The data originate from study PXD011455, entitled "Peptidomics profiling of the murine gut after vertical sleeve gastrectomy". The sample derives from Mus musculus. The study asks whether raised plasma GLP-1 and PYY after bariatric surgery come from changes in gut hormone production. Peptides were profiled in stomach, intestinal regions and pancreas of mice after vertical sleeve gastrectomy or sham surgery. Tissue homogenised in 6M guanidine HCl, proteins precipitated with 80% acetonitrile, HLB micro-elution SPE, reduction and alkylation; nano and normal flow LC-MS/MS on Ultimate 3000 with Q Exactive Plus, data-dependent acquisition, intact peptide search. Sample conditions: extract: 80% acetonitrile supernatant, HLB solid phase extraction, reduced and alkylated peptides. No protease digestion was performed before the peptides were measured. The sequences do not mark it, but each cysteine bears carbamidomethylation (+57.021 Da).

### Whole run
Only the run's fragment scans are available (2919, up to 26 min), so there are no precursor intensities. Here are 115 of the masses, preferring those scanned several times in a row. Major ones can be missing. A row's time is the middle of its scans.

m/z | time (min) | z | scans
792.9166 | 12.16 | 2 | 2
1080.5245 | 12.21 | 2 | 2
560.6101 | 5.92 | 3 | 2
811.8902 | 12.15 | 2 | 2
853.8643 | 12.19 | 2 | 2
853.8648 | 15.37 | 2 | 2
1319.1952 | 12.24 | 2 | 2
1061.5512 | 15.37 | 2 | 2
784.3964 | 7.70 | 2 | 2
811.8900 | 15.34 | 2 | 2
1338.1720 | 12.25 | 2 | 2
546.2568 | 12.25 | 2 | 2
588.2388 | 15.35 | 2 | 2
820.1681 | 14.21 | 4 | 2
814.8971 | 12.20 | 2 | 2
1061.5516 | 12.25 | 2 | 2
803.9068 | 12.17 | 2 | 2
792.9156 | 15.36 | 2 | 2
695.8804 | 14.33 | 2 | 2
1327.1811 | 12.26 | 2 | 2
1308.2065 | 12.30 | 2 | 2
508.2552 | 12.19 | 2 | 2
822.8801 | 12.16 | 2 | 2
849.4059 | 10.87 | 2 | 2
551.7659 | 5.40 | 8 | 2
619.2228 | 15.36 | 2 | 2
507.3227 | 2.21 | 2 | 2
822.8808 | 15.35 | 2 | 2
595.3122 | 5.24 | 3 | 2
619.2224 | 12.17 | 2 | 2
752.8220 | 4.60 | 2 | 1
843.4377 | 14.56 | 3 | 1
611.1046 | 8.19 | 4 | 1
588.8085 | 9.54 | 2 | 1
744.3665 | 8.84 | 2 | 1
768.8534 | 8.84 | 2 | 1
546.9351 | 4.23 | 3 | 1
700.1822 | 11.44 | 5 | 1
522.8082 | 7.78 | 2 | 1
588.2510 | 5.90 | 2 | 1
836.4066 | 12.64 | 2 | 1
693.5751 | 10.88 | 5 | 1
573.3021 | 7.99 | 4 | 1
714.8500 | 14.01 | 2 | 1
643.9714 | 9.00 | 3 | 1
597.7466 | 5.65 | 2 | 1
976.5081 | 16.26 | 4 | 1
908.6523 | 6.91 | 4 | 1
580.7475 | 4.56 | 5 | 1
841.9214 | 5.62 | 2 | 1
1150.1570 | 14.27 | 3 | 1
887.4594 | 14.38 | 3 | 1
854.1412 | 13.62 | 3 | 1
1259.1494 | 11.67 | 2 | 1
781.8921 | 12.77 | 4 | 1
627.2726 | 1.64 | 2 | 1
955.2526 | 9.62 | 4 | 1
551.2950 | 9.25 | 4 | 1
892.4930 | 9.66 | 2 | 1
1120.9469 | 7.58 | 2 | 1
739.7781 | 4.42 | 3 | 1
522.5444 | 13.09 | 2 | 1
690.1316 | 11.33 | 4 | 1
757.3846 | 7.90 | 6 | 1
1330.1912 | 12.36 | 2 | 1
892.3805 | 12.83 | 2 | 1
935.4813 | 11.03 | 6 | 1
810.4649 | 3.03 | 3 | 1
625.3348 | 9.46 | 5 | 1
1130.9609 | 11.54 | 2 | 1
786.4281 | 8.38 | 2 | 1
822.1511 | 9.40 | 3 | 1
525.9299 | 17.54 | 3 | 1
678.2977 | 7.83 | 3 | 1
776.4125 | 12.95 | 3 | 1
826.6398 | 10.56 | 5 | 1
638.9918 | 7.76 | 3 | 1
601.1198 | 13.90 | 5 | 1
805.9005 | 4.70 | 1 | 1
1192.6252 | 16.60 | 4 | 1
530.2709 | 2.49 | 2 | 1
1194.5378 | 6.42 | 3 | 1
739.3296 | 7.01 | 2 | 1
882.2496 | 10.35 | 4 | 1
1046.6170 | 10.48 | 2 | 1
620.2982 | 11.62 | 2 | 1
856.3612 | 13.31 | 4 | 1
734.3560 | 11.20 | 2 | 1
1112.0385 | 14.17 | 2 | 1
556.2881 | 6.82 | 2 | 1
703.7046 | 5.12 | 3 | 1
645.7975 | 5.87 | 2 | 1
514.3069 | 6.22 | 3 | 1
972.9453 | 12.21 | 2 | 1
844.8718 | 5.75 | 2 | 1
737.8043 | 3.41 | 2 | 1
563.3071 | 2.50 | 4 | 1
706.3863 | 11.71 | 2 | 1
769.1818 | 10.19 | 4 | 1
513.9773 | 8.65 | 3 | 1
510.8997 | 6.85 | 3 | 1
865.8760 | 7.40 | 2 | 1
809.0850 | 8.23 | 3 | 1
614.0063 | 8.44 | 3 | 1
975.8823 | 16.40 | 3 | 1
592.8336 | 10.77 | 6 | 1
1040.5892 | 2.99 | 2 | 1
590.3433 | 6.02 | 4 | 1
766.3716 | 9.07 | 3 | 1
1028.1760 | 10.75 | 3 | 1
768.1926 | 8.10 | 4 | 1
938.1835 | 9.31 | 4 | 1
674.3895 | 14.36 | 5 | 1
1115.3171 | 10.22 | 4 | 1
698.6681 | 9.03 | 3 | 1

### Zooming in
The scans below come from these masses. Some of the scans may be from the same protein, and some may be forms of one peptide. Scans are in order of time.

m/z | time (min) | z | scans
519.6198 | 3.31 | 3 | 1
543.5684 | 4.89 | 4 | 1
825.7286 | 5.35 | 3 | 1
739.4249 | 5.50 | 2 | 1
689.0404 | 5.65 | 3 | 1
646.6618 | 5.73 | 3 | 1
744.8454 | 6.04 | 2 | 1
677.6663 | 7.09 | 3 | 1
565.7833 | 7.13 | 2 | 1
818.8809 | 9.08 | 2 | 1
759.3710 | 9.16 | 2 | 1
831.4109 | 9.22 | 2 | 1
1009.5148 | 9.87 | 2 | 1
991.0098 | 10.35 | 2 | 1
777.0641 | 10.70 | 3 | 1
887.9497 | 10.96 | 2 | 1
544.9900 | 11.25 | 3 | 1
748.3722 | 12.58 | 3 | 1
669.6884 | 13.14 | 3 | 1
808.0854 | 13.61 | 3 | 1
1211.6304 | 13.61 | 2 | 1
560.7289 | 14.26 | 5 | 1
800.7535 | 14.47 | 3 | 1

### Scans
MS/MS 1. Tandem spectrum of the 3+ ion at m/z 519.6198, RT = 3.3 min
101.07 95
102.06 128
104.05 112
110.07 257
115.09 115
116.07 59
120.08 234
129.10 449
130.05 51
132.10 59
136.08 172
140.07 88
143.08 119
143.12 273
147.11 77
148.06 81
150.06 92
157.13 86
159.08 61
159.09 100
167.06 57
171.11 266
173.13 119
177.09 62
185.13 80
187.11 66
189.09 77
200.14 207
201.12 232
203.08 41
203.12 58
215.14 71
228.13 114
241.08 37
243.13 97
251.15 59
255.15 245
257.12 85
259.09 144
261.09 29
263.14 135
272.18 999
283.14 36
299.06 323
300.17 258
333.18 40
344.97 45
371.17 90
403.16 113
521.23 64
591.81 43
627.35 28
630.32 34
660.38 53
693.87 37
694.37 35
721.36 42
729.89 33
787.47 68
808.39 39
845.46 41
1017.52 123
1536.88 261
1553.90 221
Assigned peaks: 177.09 y2 +SA; 787.47 y7; 1017.52 y9 +DD; 693.87 y13^2+; 171.11 b2 +VA; 591.81 b11^2+; 159.08 y2-H2O; 143.12 a2; 101.07 Imm-Q
Potential peptides:
* VAAANIDDKRQVVSA 90%

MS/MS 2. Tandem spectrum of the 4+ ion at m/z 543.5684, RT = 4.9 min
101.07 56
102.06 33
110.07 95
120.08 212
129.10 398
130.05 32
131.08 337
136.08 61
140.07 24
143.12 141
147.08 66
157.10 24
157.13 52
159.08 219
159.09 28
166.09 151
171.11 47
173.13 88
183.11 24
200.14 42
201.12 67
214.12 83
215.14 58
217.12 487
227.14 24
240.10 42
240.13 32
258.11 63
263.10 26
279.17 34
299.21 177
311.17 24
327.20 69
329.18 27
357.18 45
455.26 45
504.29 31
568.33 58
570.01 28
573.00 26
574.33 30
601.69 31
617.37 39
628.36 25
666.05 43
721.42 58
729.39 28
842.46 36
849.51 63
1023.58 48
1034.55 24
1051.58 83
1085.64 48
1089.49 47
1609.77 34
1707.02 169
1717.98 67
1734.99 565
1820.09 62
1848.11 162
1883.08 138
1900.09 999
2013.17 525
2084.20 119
Assigned peaks: 166.09 y1 +F; 279.17 y2 +L; 721.42 y6; 849.51 y7 +K; 601.69 y14^3+; 1900.09 y15 +P; 2013.17 y16 +L; 2084.20 y17 +A; 159.08 b2 +SA; 1883.08 y15-NH3; 131.08 a2; 143.12 internal-GL-CO; 171.11 internal-GL; 299.21 internal-KGL; 568.33 internal-PRWK; 101.07 Imm-Q; 102.06 Imm-E; 120.08 Imm-F; 159.09 Imm-W
Potential peptides:
* SALPRWKQQNIKKEKGLF 90%

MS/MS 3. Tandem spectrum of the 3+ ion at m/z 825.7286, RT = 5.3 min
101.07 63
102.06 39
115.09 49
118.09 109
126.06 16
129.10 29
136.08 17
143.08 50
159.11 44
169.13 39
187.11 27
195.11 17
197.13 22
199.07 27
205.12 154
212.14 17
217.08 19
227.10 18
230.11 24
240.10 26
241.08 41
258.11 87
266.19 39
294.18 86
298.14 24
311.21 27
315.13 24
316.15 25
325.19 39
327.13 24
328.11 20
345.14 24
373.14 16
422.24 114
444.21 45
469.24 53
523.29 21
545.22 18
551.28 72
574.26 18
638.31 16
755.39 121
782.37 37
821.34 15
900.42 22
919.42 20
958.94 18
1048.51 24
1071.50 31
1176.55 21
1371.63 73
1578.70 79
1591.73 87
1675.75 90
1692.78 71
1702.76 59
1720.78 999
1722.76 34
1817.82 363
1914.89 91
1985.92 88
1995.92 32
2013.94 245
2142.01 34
Assigned peaks: 118.09 y1 +V; 205.12 y2 +S; 755.39 y7; 143.08 b2 +AA; 315.13 b4 +GD; 545.22 b6 +ET; 1371.63 b14; 1591.73 b16 +GY; 1720.78 b17 +E; 1817.82 b18 +P; 1914.89 b19 +P; 2013.94 b20 +V; 2142.01 b21 +Q; 1071.50 b21^2+; 187.11 y2-H2O; 316.15 y3-H2O; 444.21 y4-H2O; 1702.76 b17-H2O; 900.42 b18-H2O^2+; 1995.92 b20-H2O; 115.09 a2; 1692.78 a17; 169.13 internal-PV-CO; 195.11 internal-PP; 197.13 internal-PV; 199.07 internal-ES-H2O; 217.08 internal-ES; 227.10 internal-EP; 230.11 internal-TGA; 240.10 internal-QE-H2O; 258.11 internal-QE; 294.18 internal-PPV; 325.19 internal-PVQ; 327.13 internal-QES-H2O; 345.14 internal-QES; 373.14 internal-AGDE; 422.24 internal-PPVQ; 551.28 internal-PPVQE; 638.31 internal-PPVQES; 101.07 Imm-Q; 102.06 Imm-E; 136.08 Imm-Y
Potential peptides:
* AAGDETGAKVERADGYEPPVQESV 95%

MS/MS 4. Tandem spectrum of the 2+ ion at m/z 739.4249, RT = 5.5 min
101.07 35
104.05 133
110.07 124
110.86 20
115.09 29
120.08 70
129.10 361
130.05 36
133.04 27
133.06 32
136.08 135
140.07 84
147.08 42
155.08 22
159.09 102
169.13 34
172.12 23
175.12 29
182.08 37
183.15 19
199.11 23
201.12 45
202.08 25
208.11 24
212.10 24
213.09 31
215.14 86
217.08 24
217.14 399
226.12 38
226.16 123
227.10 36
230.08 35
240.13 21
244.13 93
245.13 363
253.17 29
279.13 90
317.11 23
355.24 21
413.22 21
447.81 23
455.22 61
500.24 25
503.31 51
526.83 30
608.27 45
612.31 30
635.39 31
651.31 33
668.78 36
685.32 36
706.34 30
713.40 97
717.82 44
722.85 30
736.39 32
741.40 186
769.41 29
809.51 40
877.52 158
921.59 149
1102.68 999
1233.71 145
Assigned peaks: 182.08 y1 +Y; 635.39 y5; 877.52 y7 +KN; 503.31 y8^2+ +K; 1102.68 y9 +P; 1233.71 y10 +M; 245.13 b2 +ML; 217.14 a2; 226.16 internal-PK; 104.05 Imm-M; 136.08 Imm-Y
Potential peptides:
* MLMPKKNRIAIY 98%

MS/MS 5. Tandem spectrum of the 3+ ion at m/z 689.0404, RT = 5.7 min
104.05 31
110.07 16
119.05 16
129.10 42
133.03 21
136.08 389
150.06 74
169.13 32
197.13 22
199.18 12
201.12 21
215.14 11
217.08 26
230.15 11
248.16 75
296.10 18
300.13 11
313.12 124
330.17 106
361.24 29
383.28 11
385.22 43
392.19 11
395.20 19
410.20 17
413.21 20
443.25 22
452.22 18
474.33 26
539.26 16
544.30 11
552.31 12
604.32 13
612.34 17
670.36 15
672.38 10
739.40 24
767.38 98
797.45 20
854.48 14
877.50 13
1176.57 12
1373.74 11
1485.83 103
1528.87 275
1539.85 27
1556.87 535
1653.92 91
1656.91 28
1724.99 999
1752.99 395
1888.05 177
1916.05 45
Assigned peaks: 150.06 y1 +M; 313.12 y2 +Y; 383.28 b3 +LLR; 1485.83 b14; 1556.87 b15 +A; 1653.92 b16 +P; 1752.99 b17 +V; 1916.05 b18 +Y; 1539.85 b15-NH3; 199.18 a2; 1528.87 a15; 1724.99 a17; 1888.05 a18; 169.13 internal-PV-CO; 197.13 internal-PV; 385.22 internal-ERV; 104.05 Imm-M; 136.08 Imm-Y
Potential peptides:
* LLRKGNYAERVGAGAPVYM 90%

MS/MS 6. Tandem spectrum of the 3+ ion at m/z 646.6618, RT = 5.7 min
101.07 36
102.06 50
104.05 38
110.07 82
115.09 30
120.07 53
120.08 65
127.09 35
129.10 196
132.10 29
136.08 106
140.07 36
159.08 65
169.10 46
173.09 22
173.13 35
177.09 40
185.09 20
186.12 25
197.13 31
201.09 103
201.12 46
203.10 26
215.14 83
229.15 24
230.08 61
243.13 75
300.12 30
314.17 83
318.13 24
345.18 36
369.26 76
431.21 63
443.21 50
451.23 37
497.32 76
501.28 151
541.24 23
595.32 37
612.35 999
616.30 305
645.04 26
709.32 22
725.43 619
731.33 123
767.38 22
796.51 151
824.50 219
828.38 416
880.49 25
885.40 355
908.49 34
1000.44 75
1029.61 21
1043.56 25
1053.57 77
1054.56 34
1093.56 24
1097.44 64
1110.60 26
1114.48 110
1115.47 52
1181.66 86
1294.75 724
Assigned peaks: 120.07 y1 +T; 177.09 y2 +G; 345.18 y4 +PA; 501.28 y5 +R; 616.30 y6 +D; 731.33 y7 +D; 828.38 y8 +P; 885.40 y9 +G; 443.21 y9^2+; 1000.44 y10 +D; 1114.48 y11 +N; 369.26 b3 +RVL; 497.32 b4 +Q; 612.35 b5 +D; 725.43 b6 +L; 824.50 b7 +V; 1053.57 b9 +ND; 1110.60 b10 +G; 102.06 y1-H2O; 159.08 y2-H2O; 1097.44 y11-NH3; 120.08 b2-NH3^2+; 595.32 b5-NH3; 1093.56 b10-NH3; 796.51 a7; 169.10 internal-PA; 230.08 internal-ND; 101.07 Imm-Q
Potential peptides:
* RVLQDLVNDGPDDRPAGT 99%

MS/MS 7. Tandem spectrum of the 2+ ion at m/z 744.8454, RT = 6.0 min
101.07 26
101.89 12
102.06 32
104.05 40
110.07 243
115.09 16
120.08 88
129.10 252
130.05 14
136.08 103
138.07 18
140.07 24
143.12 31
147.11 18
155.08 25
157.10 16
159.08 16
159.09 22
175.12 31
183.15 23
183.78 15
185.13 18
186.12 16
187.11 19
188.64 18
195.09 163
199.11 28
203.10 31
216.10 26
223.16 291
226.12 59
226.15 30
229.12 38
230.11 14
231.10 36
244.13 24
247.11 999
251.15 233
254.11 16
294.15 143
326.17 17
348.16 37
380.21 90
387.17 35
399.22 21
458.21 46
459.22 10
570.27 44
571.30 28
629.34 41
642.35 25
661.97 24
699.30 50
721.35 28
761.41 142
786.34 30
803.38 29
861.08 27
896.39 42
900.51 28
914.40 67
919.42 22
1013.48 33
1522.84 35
Assigned peaks: 247.11 y2 +PM; 348.16 y3 +T; 919.42 y9; 195.09 b2 +GH; 294.15 b3 +V; 570.27 b5 +FE; 699.30 b6 +E; 786.34 b7 +S; 914.40 b8 +Q; 1013.48 b9 +V; 387.17 y4-H2O; 458.21 y5-H2O; 896.39 b8-H2O; 159.08 internal-GT; 199.11 internal-TP; 216.10 internal-SQ; 230.11 internal-AGT; 101.07 Imm-Q; 102.06 Imm-E; 104.05 Imm-M; 110.07 Imm-H; 120.08 Imm-F
Potential peptides:
* GHVFEESQVAGTPM 99%

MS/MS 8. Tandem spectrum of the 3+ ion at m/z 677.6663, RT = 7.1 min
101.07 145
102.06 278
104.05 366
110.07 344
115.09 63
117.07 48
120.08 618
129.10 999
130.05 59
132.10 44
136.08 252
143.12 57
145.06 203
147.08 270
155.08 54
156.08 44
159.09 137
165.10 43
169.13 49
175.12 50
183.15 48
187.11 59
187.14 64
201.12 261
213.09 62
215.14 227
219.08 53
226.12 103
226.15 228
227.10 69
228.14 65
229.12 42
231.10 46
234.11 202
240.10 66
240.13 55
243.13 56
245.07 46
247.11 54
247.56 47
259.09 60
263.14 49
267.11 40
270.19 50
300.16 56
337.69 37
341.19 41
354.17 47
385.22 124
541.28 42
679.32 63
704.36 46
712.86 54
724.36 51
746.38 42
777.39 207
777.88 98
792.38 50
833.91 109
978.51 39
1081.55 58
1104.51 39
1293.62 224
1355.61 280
Assigned peaks: 147.08 y2 +GA; 234.11 y3 +S; 270.19 b2 +IR; 385.22 b3 +D; 724.36 b6 +PNQ; 1081.55 b10; 541.28 b10^2+; 712.86 b13^2+ +ITE; 777.39 b14^2+ +E; 833.91 b15^2+ +I; 354.17 b6-NH3^2+; 101.07 Imm-Q; 102.06 Imm-E; 104.05 Imm-M
Potential peptides:
* IRDPNQGGKDITEEIMSGA 99%

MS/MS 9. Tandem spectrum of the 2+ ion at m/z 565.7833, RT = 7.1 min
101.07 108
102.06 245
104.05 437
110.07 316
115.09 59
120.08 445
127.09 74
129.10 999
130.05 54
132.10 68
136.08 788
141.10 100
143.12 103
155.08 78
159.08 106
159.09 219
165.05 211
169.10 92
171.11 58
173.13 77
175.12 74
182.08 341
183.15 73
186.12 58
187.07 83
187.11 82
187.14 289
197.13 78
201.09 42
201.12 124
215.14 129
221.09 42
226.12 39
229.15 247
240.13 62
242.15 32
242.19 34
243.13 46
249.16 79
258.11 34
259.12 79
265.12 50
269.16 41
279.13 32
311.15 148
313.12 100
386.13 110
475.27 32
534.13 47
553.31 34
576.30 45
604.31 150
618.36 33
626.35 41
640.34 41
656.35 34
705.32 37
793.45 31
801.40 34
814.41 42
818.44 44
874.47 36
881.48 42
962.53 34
Assigned peaks: 182.08 y1 +Y; 313.12 y2 +M; 215.14 b2 +TL; 618.36 b5 +KQF; 818.44 b7 +AE; 197.13 b2-H2O; 187.14 a2; 475.27 internal-KQFA; 101.07 Imm-Q; 102.06 Imm-E; 104.05 Imm-M; 120.08 Imm-F; 136.08 Imm-Y
Potential peptides:
* TLKQFAEMY 65%
* anything else 35%

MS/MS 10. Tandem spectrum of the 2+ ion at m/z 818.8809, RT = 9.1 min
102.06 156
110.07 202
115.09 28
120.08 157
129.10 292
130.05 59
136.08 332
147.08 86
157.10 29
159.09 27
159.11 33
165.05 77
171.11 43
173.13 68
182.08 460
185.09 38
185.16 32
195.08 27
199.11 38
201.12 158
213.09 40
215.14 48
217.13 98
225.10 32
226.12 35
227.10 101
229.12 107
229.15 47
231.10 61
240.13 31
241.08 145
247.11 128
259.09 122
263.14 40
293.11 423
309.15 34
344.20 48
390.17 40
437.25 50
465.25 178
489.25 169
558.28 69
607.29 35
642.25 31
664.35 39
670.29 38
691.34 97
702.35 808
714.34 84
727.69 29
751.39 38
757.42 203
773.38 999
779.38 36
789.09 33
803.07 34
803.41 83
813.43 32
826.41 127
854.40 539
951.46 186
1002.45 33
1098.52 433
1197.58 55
Assigned peaks: 182.08 y1 +Y; 465.25 b4; 691.34 b6 +PE; 854.40 b7 +Y; 951.46 b8 +P; 1098.52 b9 +F; 1197.58 b10 +V; 293.11 y2-H2O; 185.16 a2; 437.25 a4; 826.41 a7; 344.20 internal-PFV; 390.17 internal-PEY; 102.06 Imm-E; 110.07 Imm-H; 120.08 Imm-F; 136.08 Imm-Y
Potential peptides:
* LVDHPEYPFVEEY 99%

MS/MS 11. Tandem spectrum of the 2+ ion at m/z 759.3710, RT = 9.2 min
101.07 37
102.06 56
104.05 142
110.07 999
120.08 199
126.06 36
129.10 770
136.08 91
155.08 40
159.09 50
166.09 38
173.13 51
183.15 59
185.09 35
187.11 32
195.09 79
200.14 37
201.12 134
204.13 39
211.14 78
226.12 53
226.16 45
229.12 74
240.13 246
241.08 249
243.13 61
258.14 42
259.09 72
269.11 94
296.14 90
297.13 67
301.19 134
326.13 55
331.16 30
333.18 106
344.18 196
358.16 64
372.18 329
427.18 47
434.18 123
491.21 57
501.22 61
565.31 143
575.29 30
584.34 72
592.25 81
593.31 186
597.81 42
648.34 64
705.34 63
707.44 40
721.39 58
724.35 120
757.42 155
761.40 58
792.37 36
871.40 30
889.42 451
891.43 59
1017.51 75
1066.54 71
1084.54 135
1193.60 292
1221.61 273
Assigned peaks: 166.09 y1 +F; 297.13 y2 +M; 434.18 y3 +H; 491.21 y4 +G; 592.25 y5 +T; 705.34 y6 +I; 792.37 y7 +S; 889.42 y8 +P; 1017.51 y9 +K; 259.09 b2 +[+42.0106]-TD; 372.18 b3 +L; 501.22 b4 +E; 1084.54 b10; 1221.61 b11 +H; 871.40 y8-H2O; 241.08 b2-H2O; 1066.54 b10-H2O; 344.18 a3; 1193.60 a11; 173.13 internal-SI-CO; 185.09 internal-PS; 195.09 internal-GH; 201.12 internal-SI; 226.16 internal-KP; 229.12 internal-DL; 240.13 internal-EK-H2O; 243.13 internal-LE; 258.14 internal-EK; 269.11 internal-HM; 296.14 internal-TGH; 326.13 internal-GHM; 358.16 internal-DLE; 427.18 internal-TGHM; 102.06 Imm-E; 104.05 Imm-M; 110.07 Imm-H; 120.08 Imm-F
Potential peptides:
* [+42.0106]-TDLEKPSITGHMF 99%

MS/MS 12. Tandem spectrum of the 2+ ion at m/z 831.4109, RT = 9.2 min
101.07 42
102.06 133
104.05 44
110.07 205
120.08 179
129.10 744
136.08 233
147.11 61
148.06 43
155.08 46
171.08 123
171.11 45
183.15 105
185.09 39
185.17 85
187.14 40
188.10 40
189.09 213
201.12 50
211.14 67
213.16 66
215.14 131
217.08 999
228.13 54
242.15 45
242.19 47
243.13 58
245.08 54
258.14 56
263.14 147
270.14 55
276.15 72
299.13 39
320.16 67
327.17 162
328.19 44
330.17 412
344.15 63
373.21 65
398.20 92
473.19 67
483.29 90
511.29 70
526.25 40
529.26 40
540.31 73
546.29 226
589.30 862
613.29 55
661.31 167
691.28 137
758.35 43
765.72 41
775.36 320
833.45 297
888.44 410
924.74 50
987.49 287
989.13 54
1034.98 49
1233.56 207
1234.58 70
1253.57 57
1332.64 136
Assigned peaks: 147.11 y1 +K; 276.15 y2 +E; 546.29 y5 +GNV; 661.31 y6 +D; 775.36 y7 +N; 888.44 y8 +L; 1332.64 y12; 217.08 b2 +SE; 330.17 b3 +I; 129.10 y1-H2O; 258.14 y2-H2O; 529.26 y5-NH3; 526.25 b5-H2O; 189.09 a2; 185.17 internal-IV-CO; 213.16 internal-IV; 215.14 internal-EI-CO; 228.13 internal-LN; 243.13 internal-EI; 328.19 internal-IVD; 102.06 Imm-E; 104.05 Imm-M
Potential peptides:
* SEIVDMVLNDGNVEK 99%

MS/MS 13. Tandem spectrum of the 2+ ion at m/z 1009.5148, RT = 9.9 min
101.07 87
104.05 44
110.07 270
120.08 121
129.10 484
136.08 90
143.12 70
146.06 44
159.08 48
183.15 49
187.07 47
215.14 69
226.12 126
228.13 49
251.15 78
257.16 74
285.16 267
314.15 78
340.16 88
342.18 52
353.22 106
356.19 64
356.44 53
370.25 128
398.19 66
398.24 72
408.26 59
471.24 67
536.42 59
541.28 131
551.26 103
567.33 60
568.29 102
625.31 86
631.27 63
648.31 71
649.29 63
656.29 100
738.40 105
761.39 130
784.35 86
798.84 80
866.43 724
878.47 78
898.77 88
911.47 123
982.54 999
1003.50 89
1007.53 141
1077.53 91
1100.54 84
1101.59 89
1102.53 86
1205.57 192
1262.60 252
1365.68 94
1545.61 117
Assigned peaks: 356.19 y3 +HLS; 541.28 y5 +AN; 656.29 y6 +D; 866.43 y8 +PI; 1205.57 y12; 1262.60 y13 +G; 228.13 b3 +GLG; 285.16 b4 +G; 398.24 b5 +I; 568.29 b7-H2O; 625.31 b8-H2O; 738.40 b9-H2O; 143.12 a2; 257.16 a4; 370.25 a5; 340.16 internal-PGGQ; 648.31 internal-PIDANH; 101.07 Imm-Q; 104.05 Imm-M; 110.07 Imm-H
Potential peptides:
* GLGGIGMGLGPGGQPIDANHLS 90%

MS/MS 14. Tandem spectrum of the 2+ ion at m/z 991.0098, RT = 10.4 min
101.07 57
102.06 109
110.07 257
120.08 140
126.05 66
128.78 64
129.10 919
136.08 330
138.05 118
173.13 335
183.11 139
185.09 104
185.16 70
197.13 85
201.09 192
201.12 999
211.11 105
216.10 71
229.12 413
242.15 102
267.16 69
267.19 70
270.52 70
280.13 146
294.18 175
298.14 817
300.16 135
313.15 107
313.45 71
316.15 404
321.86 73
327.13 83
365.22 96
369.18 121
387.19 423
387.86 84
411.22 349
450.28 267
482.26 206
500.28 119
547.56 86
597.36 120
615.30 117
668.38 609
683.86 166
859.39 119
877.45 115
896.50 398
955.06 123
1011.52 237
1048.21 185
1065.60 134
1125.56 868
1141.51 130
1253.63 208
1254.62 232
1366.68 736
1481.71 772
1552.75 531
Assigned peaks: 294.18 y2 +KF; 450.28 y3 +R; 597.36 y4 +F; 668.38 y5 +A; 896.50 y7 +EV; 1011.52 y8 +D; 1125.56 y9 +N; 1253.63 y10 +Q; 683.86 y11^2+ +L; 1481.71 y12 +D; 1552.75 y13 +A; 229.12 b2 +EV; 316.15 b3 +S; 500.28 b5 +LA; 615.30 b6 +D; 211.11 b2-H2O; 298.14 b3-H2O; 411.22 b4-H2O; 482.26 b5-H2O; 102.06 a1; 201.12 a2; 242.15 internal-LQ; 300.16 internal-LAD; 387.19 internal-SLAD; 101.07 Imm-Q; 120.08 Imm-F
Potential peptides:
* EVSLADLQNDEVAFRKF 99%

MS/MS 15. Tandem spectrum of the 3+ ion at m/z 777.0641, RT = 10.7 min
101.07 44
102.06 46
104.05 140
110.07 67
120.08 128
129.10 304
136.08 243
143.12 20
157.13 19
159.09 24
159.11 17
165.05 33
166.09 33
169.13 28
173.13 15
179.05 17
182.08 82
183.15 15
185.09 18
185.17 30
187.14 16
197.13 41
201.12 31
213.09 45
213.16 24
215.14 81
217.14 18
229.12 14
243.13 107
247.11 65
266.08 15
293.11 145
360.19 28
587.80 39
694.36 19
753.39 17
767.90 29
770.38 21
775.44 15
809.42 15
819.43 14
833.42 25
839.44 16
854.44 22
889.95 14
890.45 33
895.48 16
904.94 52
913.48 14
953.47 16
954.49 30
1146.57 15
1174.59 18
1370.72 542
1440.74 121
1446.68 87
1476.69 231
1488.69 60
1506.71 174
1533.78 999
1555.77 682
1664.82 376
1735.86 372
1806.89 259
Assigned peaks: 182.08 y1 +Y; 1174.59 b12; 587.80 b12^2+; 1370.72 b14 +PV; 1533.78 b15 +Y; 1664.82 b16 +M; 1735.86 b17 +A; 1806.89 b18 +A; 953.47 b19^2+ +V; 293.11 y2-H2O; 889.95 y17-NH3^2+; 169.13 internal-PV-CO; 185.17 internal-VL-CO; 197.13 internal-PV; 213.16 internal-VL; 215.14 internal-LE-CO; 243.13 internal-LE; 360.19 internal-PVY; 102.06 Imm-E; 104.05 Imm-M; 136.08 Imm-Y
Potential peptides:
* KGNYAERVGAGAPVYMAAVLEY 90%

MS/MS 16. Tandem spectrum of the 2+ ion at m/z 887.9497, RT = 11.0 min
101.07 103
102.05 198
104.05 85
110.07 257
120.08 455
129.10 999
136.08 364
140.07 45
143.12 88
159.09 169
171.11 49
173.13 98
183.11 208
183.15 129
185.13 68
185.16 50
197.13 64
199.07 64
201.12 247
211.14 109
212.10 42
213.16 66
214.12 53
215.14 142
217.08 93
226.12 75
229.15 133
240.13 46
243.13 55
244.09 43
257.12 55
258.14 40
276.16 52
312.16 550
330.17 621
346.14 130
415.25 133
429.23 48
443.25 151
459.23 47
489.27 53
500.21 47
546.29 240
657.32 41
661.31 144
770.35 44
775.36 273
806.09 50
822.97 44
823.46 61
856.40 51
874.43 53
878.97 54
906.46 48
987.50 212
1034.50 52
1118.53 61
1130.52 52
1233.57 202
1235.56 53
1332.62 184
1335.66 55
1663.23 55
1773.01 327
Against scan 12, this peptide measures about 113.08 Da heavier. The peaks in common include that scan's y2, y5, y6 and y7. Moved by the same mass: that scan's b2 to 330.17 (b3 here), b3 to 443.25 (b4 here).
Assigned peaks: 276.16 y2 +EK; 489.27 y4 +NV; 546.29 y5 +G; 661.31 y6 +D; 775.36 y7 +N; 987.50 y9 +VL; 1233.57 y11 +DM; 201.12 b2 +LS; 330.17 b3 +E; 443.25 b4 +I; 129.10 y1-H2O; 258.14 y2-H2O; 183.11 b2-H2O; 312.16 b3-H2O; 173.13 a2; 415.25 a4; 346.14 internal-VDM; 429.23 internal-SEIV; 459.23 internal-IVDM; 102.05 Imm-E; 104.05 Imm-M
Potential peptides:
* LSEIVDMVLNDGNVEK 99%

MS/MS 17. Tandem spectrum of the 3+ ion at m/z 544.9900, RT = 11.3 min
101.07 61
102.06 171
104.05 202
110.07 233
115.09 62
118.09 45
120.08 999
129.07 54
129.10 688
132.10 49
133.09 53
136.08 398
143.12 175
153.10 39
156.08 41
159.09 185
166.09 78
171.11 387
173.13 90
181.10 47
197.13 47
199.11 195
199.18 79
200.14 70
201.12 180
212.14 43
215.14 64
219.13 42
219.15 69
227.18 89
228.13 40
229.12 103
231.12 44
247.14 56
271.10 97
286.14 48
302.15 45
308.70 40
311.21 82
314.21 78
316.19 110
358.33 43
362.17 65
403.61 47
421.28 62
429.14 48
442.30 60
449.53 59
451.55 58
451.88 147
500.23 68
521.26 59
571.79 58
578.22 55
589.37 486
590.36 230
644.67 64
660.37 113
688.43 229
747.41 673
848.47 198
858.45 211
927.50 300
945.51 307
Assigned peaks: 166.09 y1 +F; 660.37 y6; 747.41 y7 +S; 848.47 y8 +T; 945.51 y9 +P; 442.30 b4; 589.37 b5 +F; 688.43 b6 +V; 927.50 y9-H2O; 199.11 b2-NH3; 311.21 b3-H2O; 286.14 internal-PTS; 314.21 internal-SIL; 120.08 Imm-F
Potential peptides:
* KSILFVPTSAPRGLF 98%

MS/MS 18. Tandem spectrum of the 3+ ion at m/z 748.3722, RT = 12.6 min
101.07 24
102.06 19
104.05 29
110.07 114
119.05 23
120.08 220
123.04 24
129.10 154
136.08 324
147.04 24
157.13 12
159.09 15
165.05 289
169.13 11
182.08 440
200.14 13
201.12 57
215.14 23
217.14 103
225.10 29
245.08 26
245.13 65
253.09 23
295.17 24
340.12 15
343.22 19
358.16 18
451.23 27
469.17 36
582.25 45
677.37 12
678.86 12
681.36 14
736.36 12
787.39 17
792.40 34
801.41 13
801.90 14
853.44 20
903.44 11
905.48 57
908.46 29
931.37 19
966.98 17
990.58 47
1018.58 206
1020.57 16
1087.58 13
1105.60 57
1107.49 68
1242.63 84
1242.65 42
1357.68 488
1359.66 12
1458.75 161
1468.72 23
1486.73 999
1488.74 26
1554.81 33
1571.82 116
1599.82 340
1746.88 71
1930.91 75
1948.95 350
Assigned peaks: 182.08 y1 +Y; 295.17 y2 +I; 245.13 b2 +MI; 677.37 b5 +IYR; 792.40 b6 +D; 905.48 b7 +L; 1018.58 b8 +I; 1105.60 b9 +S; 1242.65 b10 +H; 1357.68 b11 +D; 1486.73 b12 +E; 1599.82 b13 +L; 1746.88 b14 +F; 1948.95 b16 +SD; 1087.58 b9-H2O; 1468.72 b12-H2O; 908.46 b15-H2O^2+; 1930.91 b16-H2O; 217.14 a2; 990.58 a8; 1571.82 a13; 201.12 internal-IS; 225.10 internal-SH; 245.08 internal-DE; 253.09 internal-HD; 340.12 internal-SHD; 358.16 internal-DEL; 469.17 internal-SHDE; 102.06 Imm-E; 104.05 Imm-M; 110.07 Imm-H; 120.08 Imm-F; 136.08 Imm-Y
Potential peptides:
* MIIYRDLISHDELFSDIY 99%

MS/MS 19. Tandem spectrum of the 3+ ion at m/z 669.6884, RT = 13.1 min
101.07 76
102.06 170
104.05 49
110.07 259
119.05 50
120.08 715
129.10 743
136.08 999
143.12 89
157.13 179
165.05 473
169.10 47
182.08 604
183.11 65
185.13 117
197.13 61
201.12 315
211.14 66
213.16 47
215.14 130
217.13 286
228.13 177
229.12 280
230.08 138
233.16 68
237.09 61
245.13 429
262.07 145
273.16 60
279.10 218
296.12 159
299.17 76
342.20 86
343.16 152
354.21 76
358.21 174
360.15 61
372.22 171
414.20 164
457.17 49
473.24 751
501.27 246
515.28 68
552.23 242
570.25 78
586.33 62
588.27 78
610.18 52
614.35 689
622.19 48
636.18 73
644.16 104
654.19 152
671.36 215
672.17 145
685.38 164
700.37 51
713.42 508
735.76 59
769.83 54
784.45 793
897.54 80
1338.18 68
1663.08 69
Assigned peaks: 182.08 y1 +Y; 296.12 y2 +N; 273.16 b3 +SGK; 372.22 b4 +V; 501.27 b5 +E; 614.35 b6 +I; 713.42 b7 +V; 784.45 b8 +A; 897.54 b9 +I; 279.10 y2-NH3; 354.21 b4-H2O; 157.13 internal-AI-CO; 185.13 internal-AI; 201.12 internal-VE-CO; 213.16 internal-IV; 217.13 internal-PF-CO; 228.13 internal-IN; 229.12 internal-VE; 230.08 internal-ND; 245.13 internal-PF; 299.17 internal-AIN; 342.20 internal-VEI; 343.16 internal-IND; 358.21 internal-PFI; 360.15 internal-DPF; 414.20 internal-AIND; 473.24 internal-DPFI; 700.37 internal-PFIDLN; 102.06 Imm-E; 120.08 Imm-F; 136.08 Imm-Y
Potential peptides:
* SGKVEIVAINDPFIDLNY 99%

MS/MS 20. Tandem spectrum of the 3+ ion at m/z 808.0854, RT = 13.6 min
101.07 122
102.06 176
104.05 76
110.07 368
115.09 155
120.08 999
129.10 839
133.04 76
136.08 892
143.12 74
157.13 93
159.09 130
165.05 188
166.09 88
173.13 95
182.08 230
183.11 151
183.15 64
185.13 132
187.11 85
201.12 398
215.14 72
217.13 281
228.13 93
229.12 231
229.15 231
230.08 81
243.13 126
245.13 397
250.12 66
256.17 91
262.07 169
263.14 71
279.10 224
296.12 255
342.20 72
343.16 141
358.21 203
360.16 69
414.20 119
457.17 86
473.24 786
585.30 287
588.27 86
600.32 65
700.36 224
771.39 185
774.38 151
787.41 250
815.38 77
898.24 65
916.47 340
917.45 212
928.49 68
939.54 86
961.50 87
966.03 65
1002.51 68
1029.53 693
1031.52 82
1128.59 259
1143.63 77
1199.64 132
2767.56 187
Compared with scan 19, this peptide measures about 415.19 Da heavier. The peaks in common include scan 19's y1 and y2. Moved by the same mass: scan 19's b4 to 787.41 (b8 here), b5 to 916.47 (b9 here), b6 to 1029.53 (b10 here), b7 to 1128.59 (b11 here), b8 to 1199.64 (b12 here).
Assigned peaks: 182.08 y1 +Y; 296.12 y2 +N; 256.17 b3 +AAI; 787.41 b8; 916.47 b9 +E; 1029.53 b10 +I; 1128.59 b11 +V; 1199.64 b12 +A; 600.32 b12^2+; 771.39 b15^2+ +IND; 279.10 y2-NH3; 115.09 a2; 342.20 internal-VEI; 343.16 internal-IND; 358.21 internal-PFI; 360.16 internal-DPF; 414.20 internal-AIND; 473.24 internal-DPFI; 102.06 Imm-E; 120.08 Imm-F; 133.04 Imm-C(cam); 136.08 Imm-Y
Potential peptides:
* AAICSGKVEIVAINDPFIDLNY 90%

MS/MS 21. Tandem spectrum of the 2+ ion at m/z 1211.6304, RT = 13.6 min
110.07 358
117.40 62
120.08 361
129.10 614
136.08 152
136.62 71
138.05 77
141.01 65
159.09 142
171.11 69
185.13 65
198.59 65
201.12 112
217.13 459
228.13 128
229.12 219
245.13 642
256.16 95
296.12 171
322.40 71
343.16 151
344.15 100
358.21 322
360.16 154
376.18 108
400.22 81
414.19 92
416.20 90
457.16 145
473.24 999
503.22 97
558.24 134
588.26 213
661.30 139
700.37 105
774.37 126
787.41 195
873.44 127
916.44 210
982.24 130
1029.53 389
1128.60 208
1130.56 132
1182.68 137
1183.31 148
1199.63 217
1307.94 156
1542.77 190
Same neutral mass as scan 20, in a different charge state and at about the same time. Recurring here: scan 20's b3, b8, b10, b11, b12 and y2.
Assigned peaks: 296.12 y2 +NY; 256.16 b3 +AAI; 416.20 b4 +C; 503.22 b5 +S; 787.41 b8 +GKV; 916.44 b9 +E; 1029.53 b10 +I; 1128.60 b11 +V; 1199.63 b12 +A; 343.16 internal-IND; 358.21 internal-PFI; 360.16 internal-DPF; 376.18 internal-FID; 473.24 internal-DPFI; 120.08 Imm-F; 136.08 Imm-Y
Potential peptides:
* AAICSGKVEIVAINDPFIDLNY 90%

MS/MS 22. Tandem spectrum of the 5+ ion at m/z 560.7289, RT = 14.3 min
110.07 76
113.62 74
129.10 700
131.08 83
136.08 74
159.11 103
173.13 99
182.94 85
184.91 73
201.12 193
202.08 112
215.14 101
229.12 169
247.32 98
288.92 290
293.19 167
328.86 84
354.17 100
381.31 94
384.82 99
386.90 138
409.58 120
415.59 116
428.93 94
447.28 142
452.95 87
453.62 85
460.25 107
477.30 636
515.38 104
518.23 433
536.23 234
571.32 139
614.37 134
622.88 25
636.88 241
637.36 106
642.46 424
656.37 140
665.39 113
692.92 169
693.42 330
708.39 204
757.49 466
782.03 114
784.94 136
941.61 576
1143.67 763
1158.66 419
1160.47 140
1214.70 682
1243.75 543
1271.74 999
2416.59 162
Assigned peaks: 642.46 y5; 757.49 y6 +D; 941.61 y8 +AL; 1143.67 y10 +SD; 1214.70 y11 +A; 708.39 y13^2+ +SN; 1158.66 b9; 386.90 b9^3+; 1271.74 b10 +L; 692.92 b11^2+ +I; 656.37 y12-NH3^2+; 571.32 b9-NH3^2+; 784.94 b13-NH3^2+; 1243.75 a10; 173.13 internal-IS-CO; 201.12 internal-IS; 202.08 internal-SN; 229.12 internal-LD
Potential peptides:
* KNKEIFLRELISNASDALDKIRLI 90%

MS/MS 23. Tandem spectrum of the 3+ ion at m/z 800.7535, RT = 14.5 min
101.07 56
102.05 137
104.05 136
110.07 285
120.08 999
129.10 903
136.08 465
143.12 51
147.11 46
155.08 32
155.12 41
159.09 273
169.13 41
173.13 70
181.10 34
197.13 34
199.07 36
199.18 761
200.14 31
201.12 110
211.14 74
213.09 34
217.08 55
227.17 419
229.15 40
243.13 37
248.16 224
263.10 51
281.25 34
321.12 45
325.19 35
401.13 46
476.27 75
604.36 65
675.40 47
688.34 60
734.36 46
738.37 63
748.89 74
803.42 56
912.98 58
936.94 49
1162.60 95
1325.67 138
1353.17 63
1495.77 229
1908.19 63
Assigned peaks: 147.11 y1 +K; 248.16 y2 +T; 476.27 y4 +LD; 604.36 y5 +K; 675.40 y6 +A; 1162.60 y10; 1325.67 y11 +Y; 1495.77 y13 +GI; 227.17 b2 +LL; 129.10 y1-H2O; 199.18 a2; 173.13 internal-SI-CO; 199.07 internal-SE-H2O; 200.14 internal-AK; 201.12 internal-SI; 217.08 internal-SE; 263.10 internal-FD; 101.07 Imm-Q; 102.05 Imm-E; 104.05 Imm-M; 120.08 Imm-F; 136.08 Imm-Y
Potential peptides:
* LLFDSESIGIYVQEMAKLDTK 99%

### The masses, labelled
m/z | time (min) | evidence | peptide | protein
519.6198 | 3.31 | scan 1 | VAAANIDDKRQVVSA | Pdlim3
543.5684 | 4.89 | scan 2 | SALPRWKQQNIKKEKGLF | Vil1
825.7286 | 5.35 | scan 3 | AAGDETGAKVERADGYEPPVQESV | Rps3a
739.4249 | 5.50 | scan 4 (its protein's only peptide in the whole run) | MLMPKKNRIAIY | Rps10 (rests on one peptide)
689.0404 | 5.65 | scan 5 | LLRKGNYAERVGAGAPVYM | Hist2h2aa1 (or a close relative)
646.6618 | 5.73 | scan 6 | RVLQDLVNDGPDDRPAGT | Pdlim3
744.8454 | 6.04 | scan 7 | GHVFEESQVAGTPM | Eef2
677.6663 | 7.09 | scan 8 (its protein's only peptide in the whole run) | IRDPNQGGKDITEEIMSGA | Eif4g1 (rests on one peptide)
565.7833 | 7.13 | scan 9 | TLKQFAEMY (uncertain) | Eef2, if the peptide is right
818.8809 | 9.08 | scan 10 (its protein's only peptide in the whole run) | LVDHPEYPFVEEY | Akr1c13 (rests on one peptide)
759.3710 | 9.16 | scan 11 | [+42.0106]-TDLEKPSITGHMF | Maoa
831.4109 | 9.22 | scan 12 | SEIVDMVLNDGNVEK | Sult1b1
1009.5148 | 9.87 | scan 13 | GLGGIGMGLGPGGQPIDANHLS | Hnrnpm
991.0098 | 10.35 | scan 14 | EVSLADLQNDEVAFRKF | Rps3a
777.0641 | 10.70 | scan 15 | KGNYAERVGAGAPVYMAAVLEY | Hist2h2aa1 (or a close relative)
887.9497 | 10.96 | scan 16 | LSEIVDMVLNDGNVEK | Sult1b1
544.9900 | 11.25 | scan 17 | KSILFVPTSAPRGLF | Hsp90b1
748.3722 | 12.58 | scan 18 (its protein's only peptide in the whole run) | MIIYRDLISHDELFSDIY | Tpt1 (rests on one peptide)
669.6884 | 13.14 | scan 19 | SGKVEIVAINDPFIDLNY | Gapdh
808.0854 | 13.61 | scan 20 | AAICSGKVEIVAINDPFIDLNY | Gapdh
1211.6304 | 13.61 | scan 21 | AAICSGKVEIVAINDPFIDLNY | Gapdh
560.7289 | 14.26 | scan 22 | KNKEIFLRELISNASDALDKIRLI | Hsp90b1
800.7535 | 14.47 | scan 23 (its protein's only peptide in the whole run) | LLFDSESIGIYVQEMAKLDTK | Macroh2a2 (rests on one peptide)

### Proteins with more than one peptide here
- Scans 1 and 6: 2 peptides of PDZ and LIM domain protein 3 (Pdlim3, O70209). These scans cover residues 127-141 and 206-223 of its 316 residues.
- Scans 3 and 14: 2 peptides of Small ribosomal subunit protein eS1 (Rps3a, P97351). These scans cover residues 68-84 and 241-264 of its 264 residues.
- Scans 5 and 15: 2 peptides of Histone H2A type 2-A (Hist2h2aa1, Q6GSS7). These scans cover residues 34-58 of its 130 residues. Each could also come from a close relative.
- Scans 12 and 16: 2 peptides of Sulfotransferase 1B1 (Sult1b1, Q9QWG7). These scans cover residues 54-69 of its 299 residues.
- Scans 17 and 22: 2 peptides of Endoplasmin (Hsp90b1, P08113). These scans cover residues 95-118 and 384-398 of its 802 residues.
- Scans 19, 20 and 21: 2 peptides of Glyceraldehyde-3-phosphate dehydrogenase (Gapdh, P16858). These scans cover residues 19-40 of its 333 residues.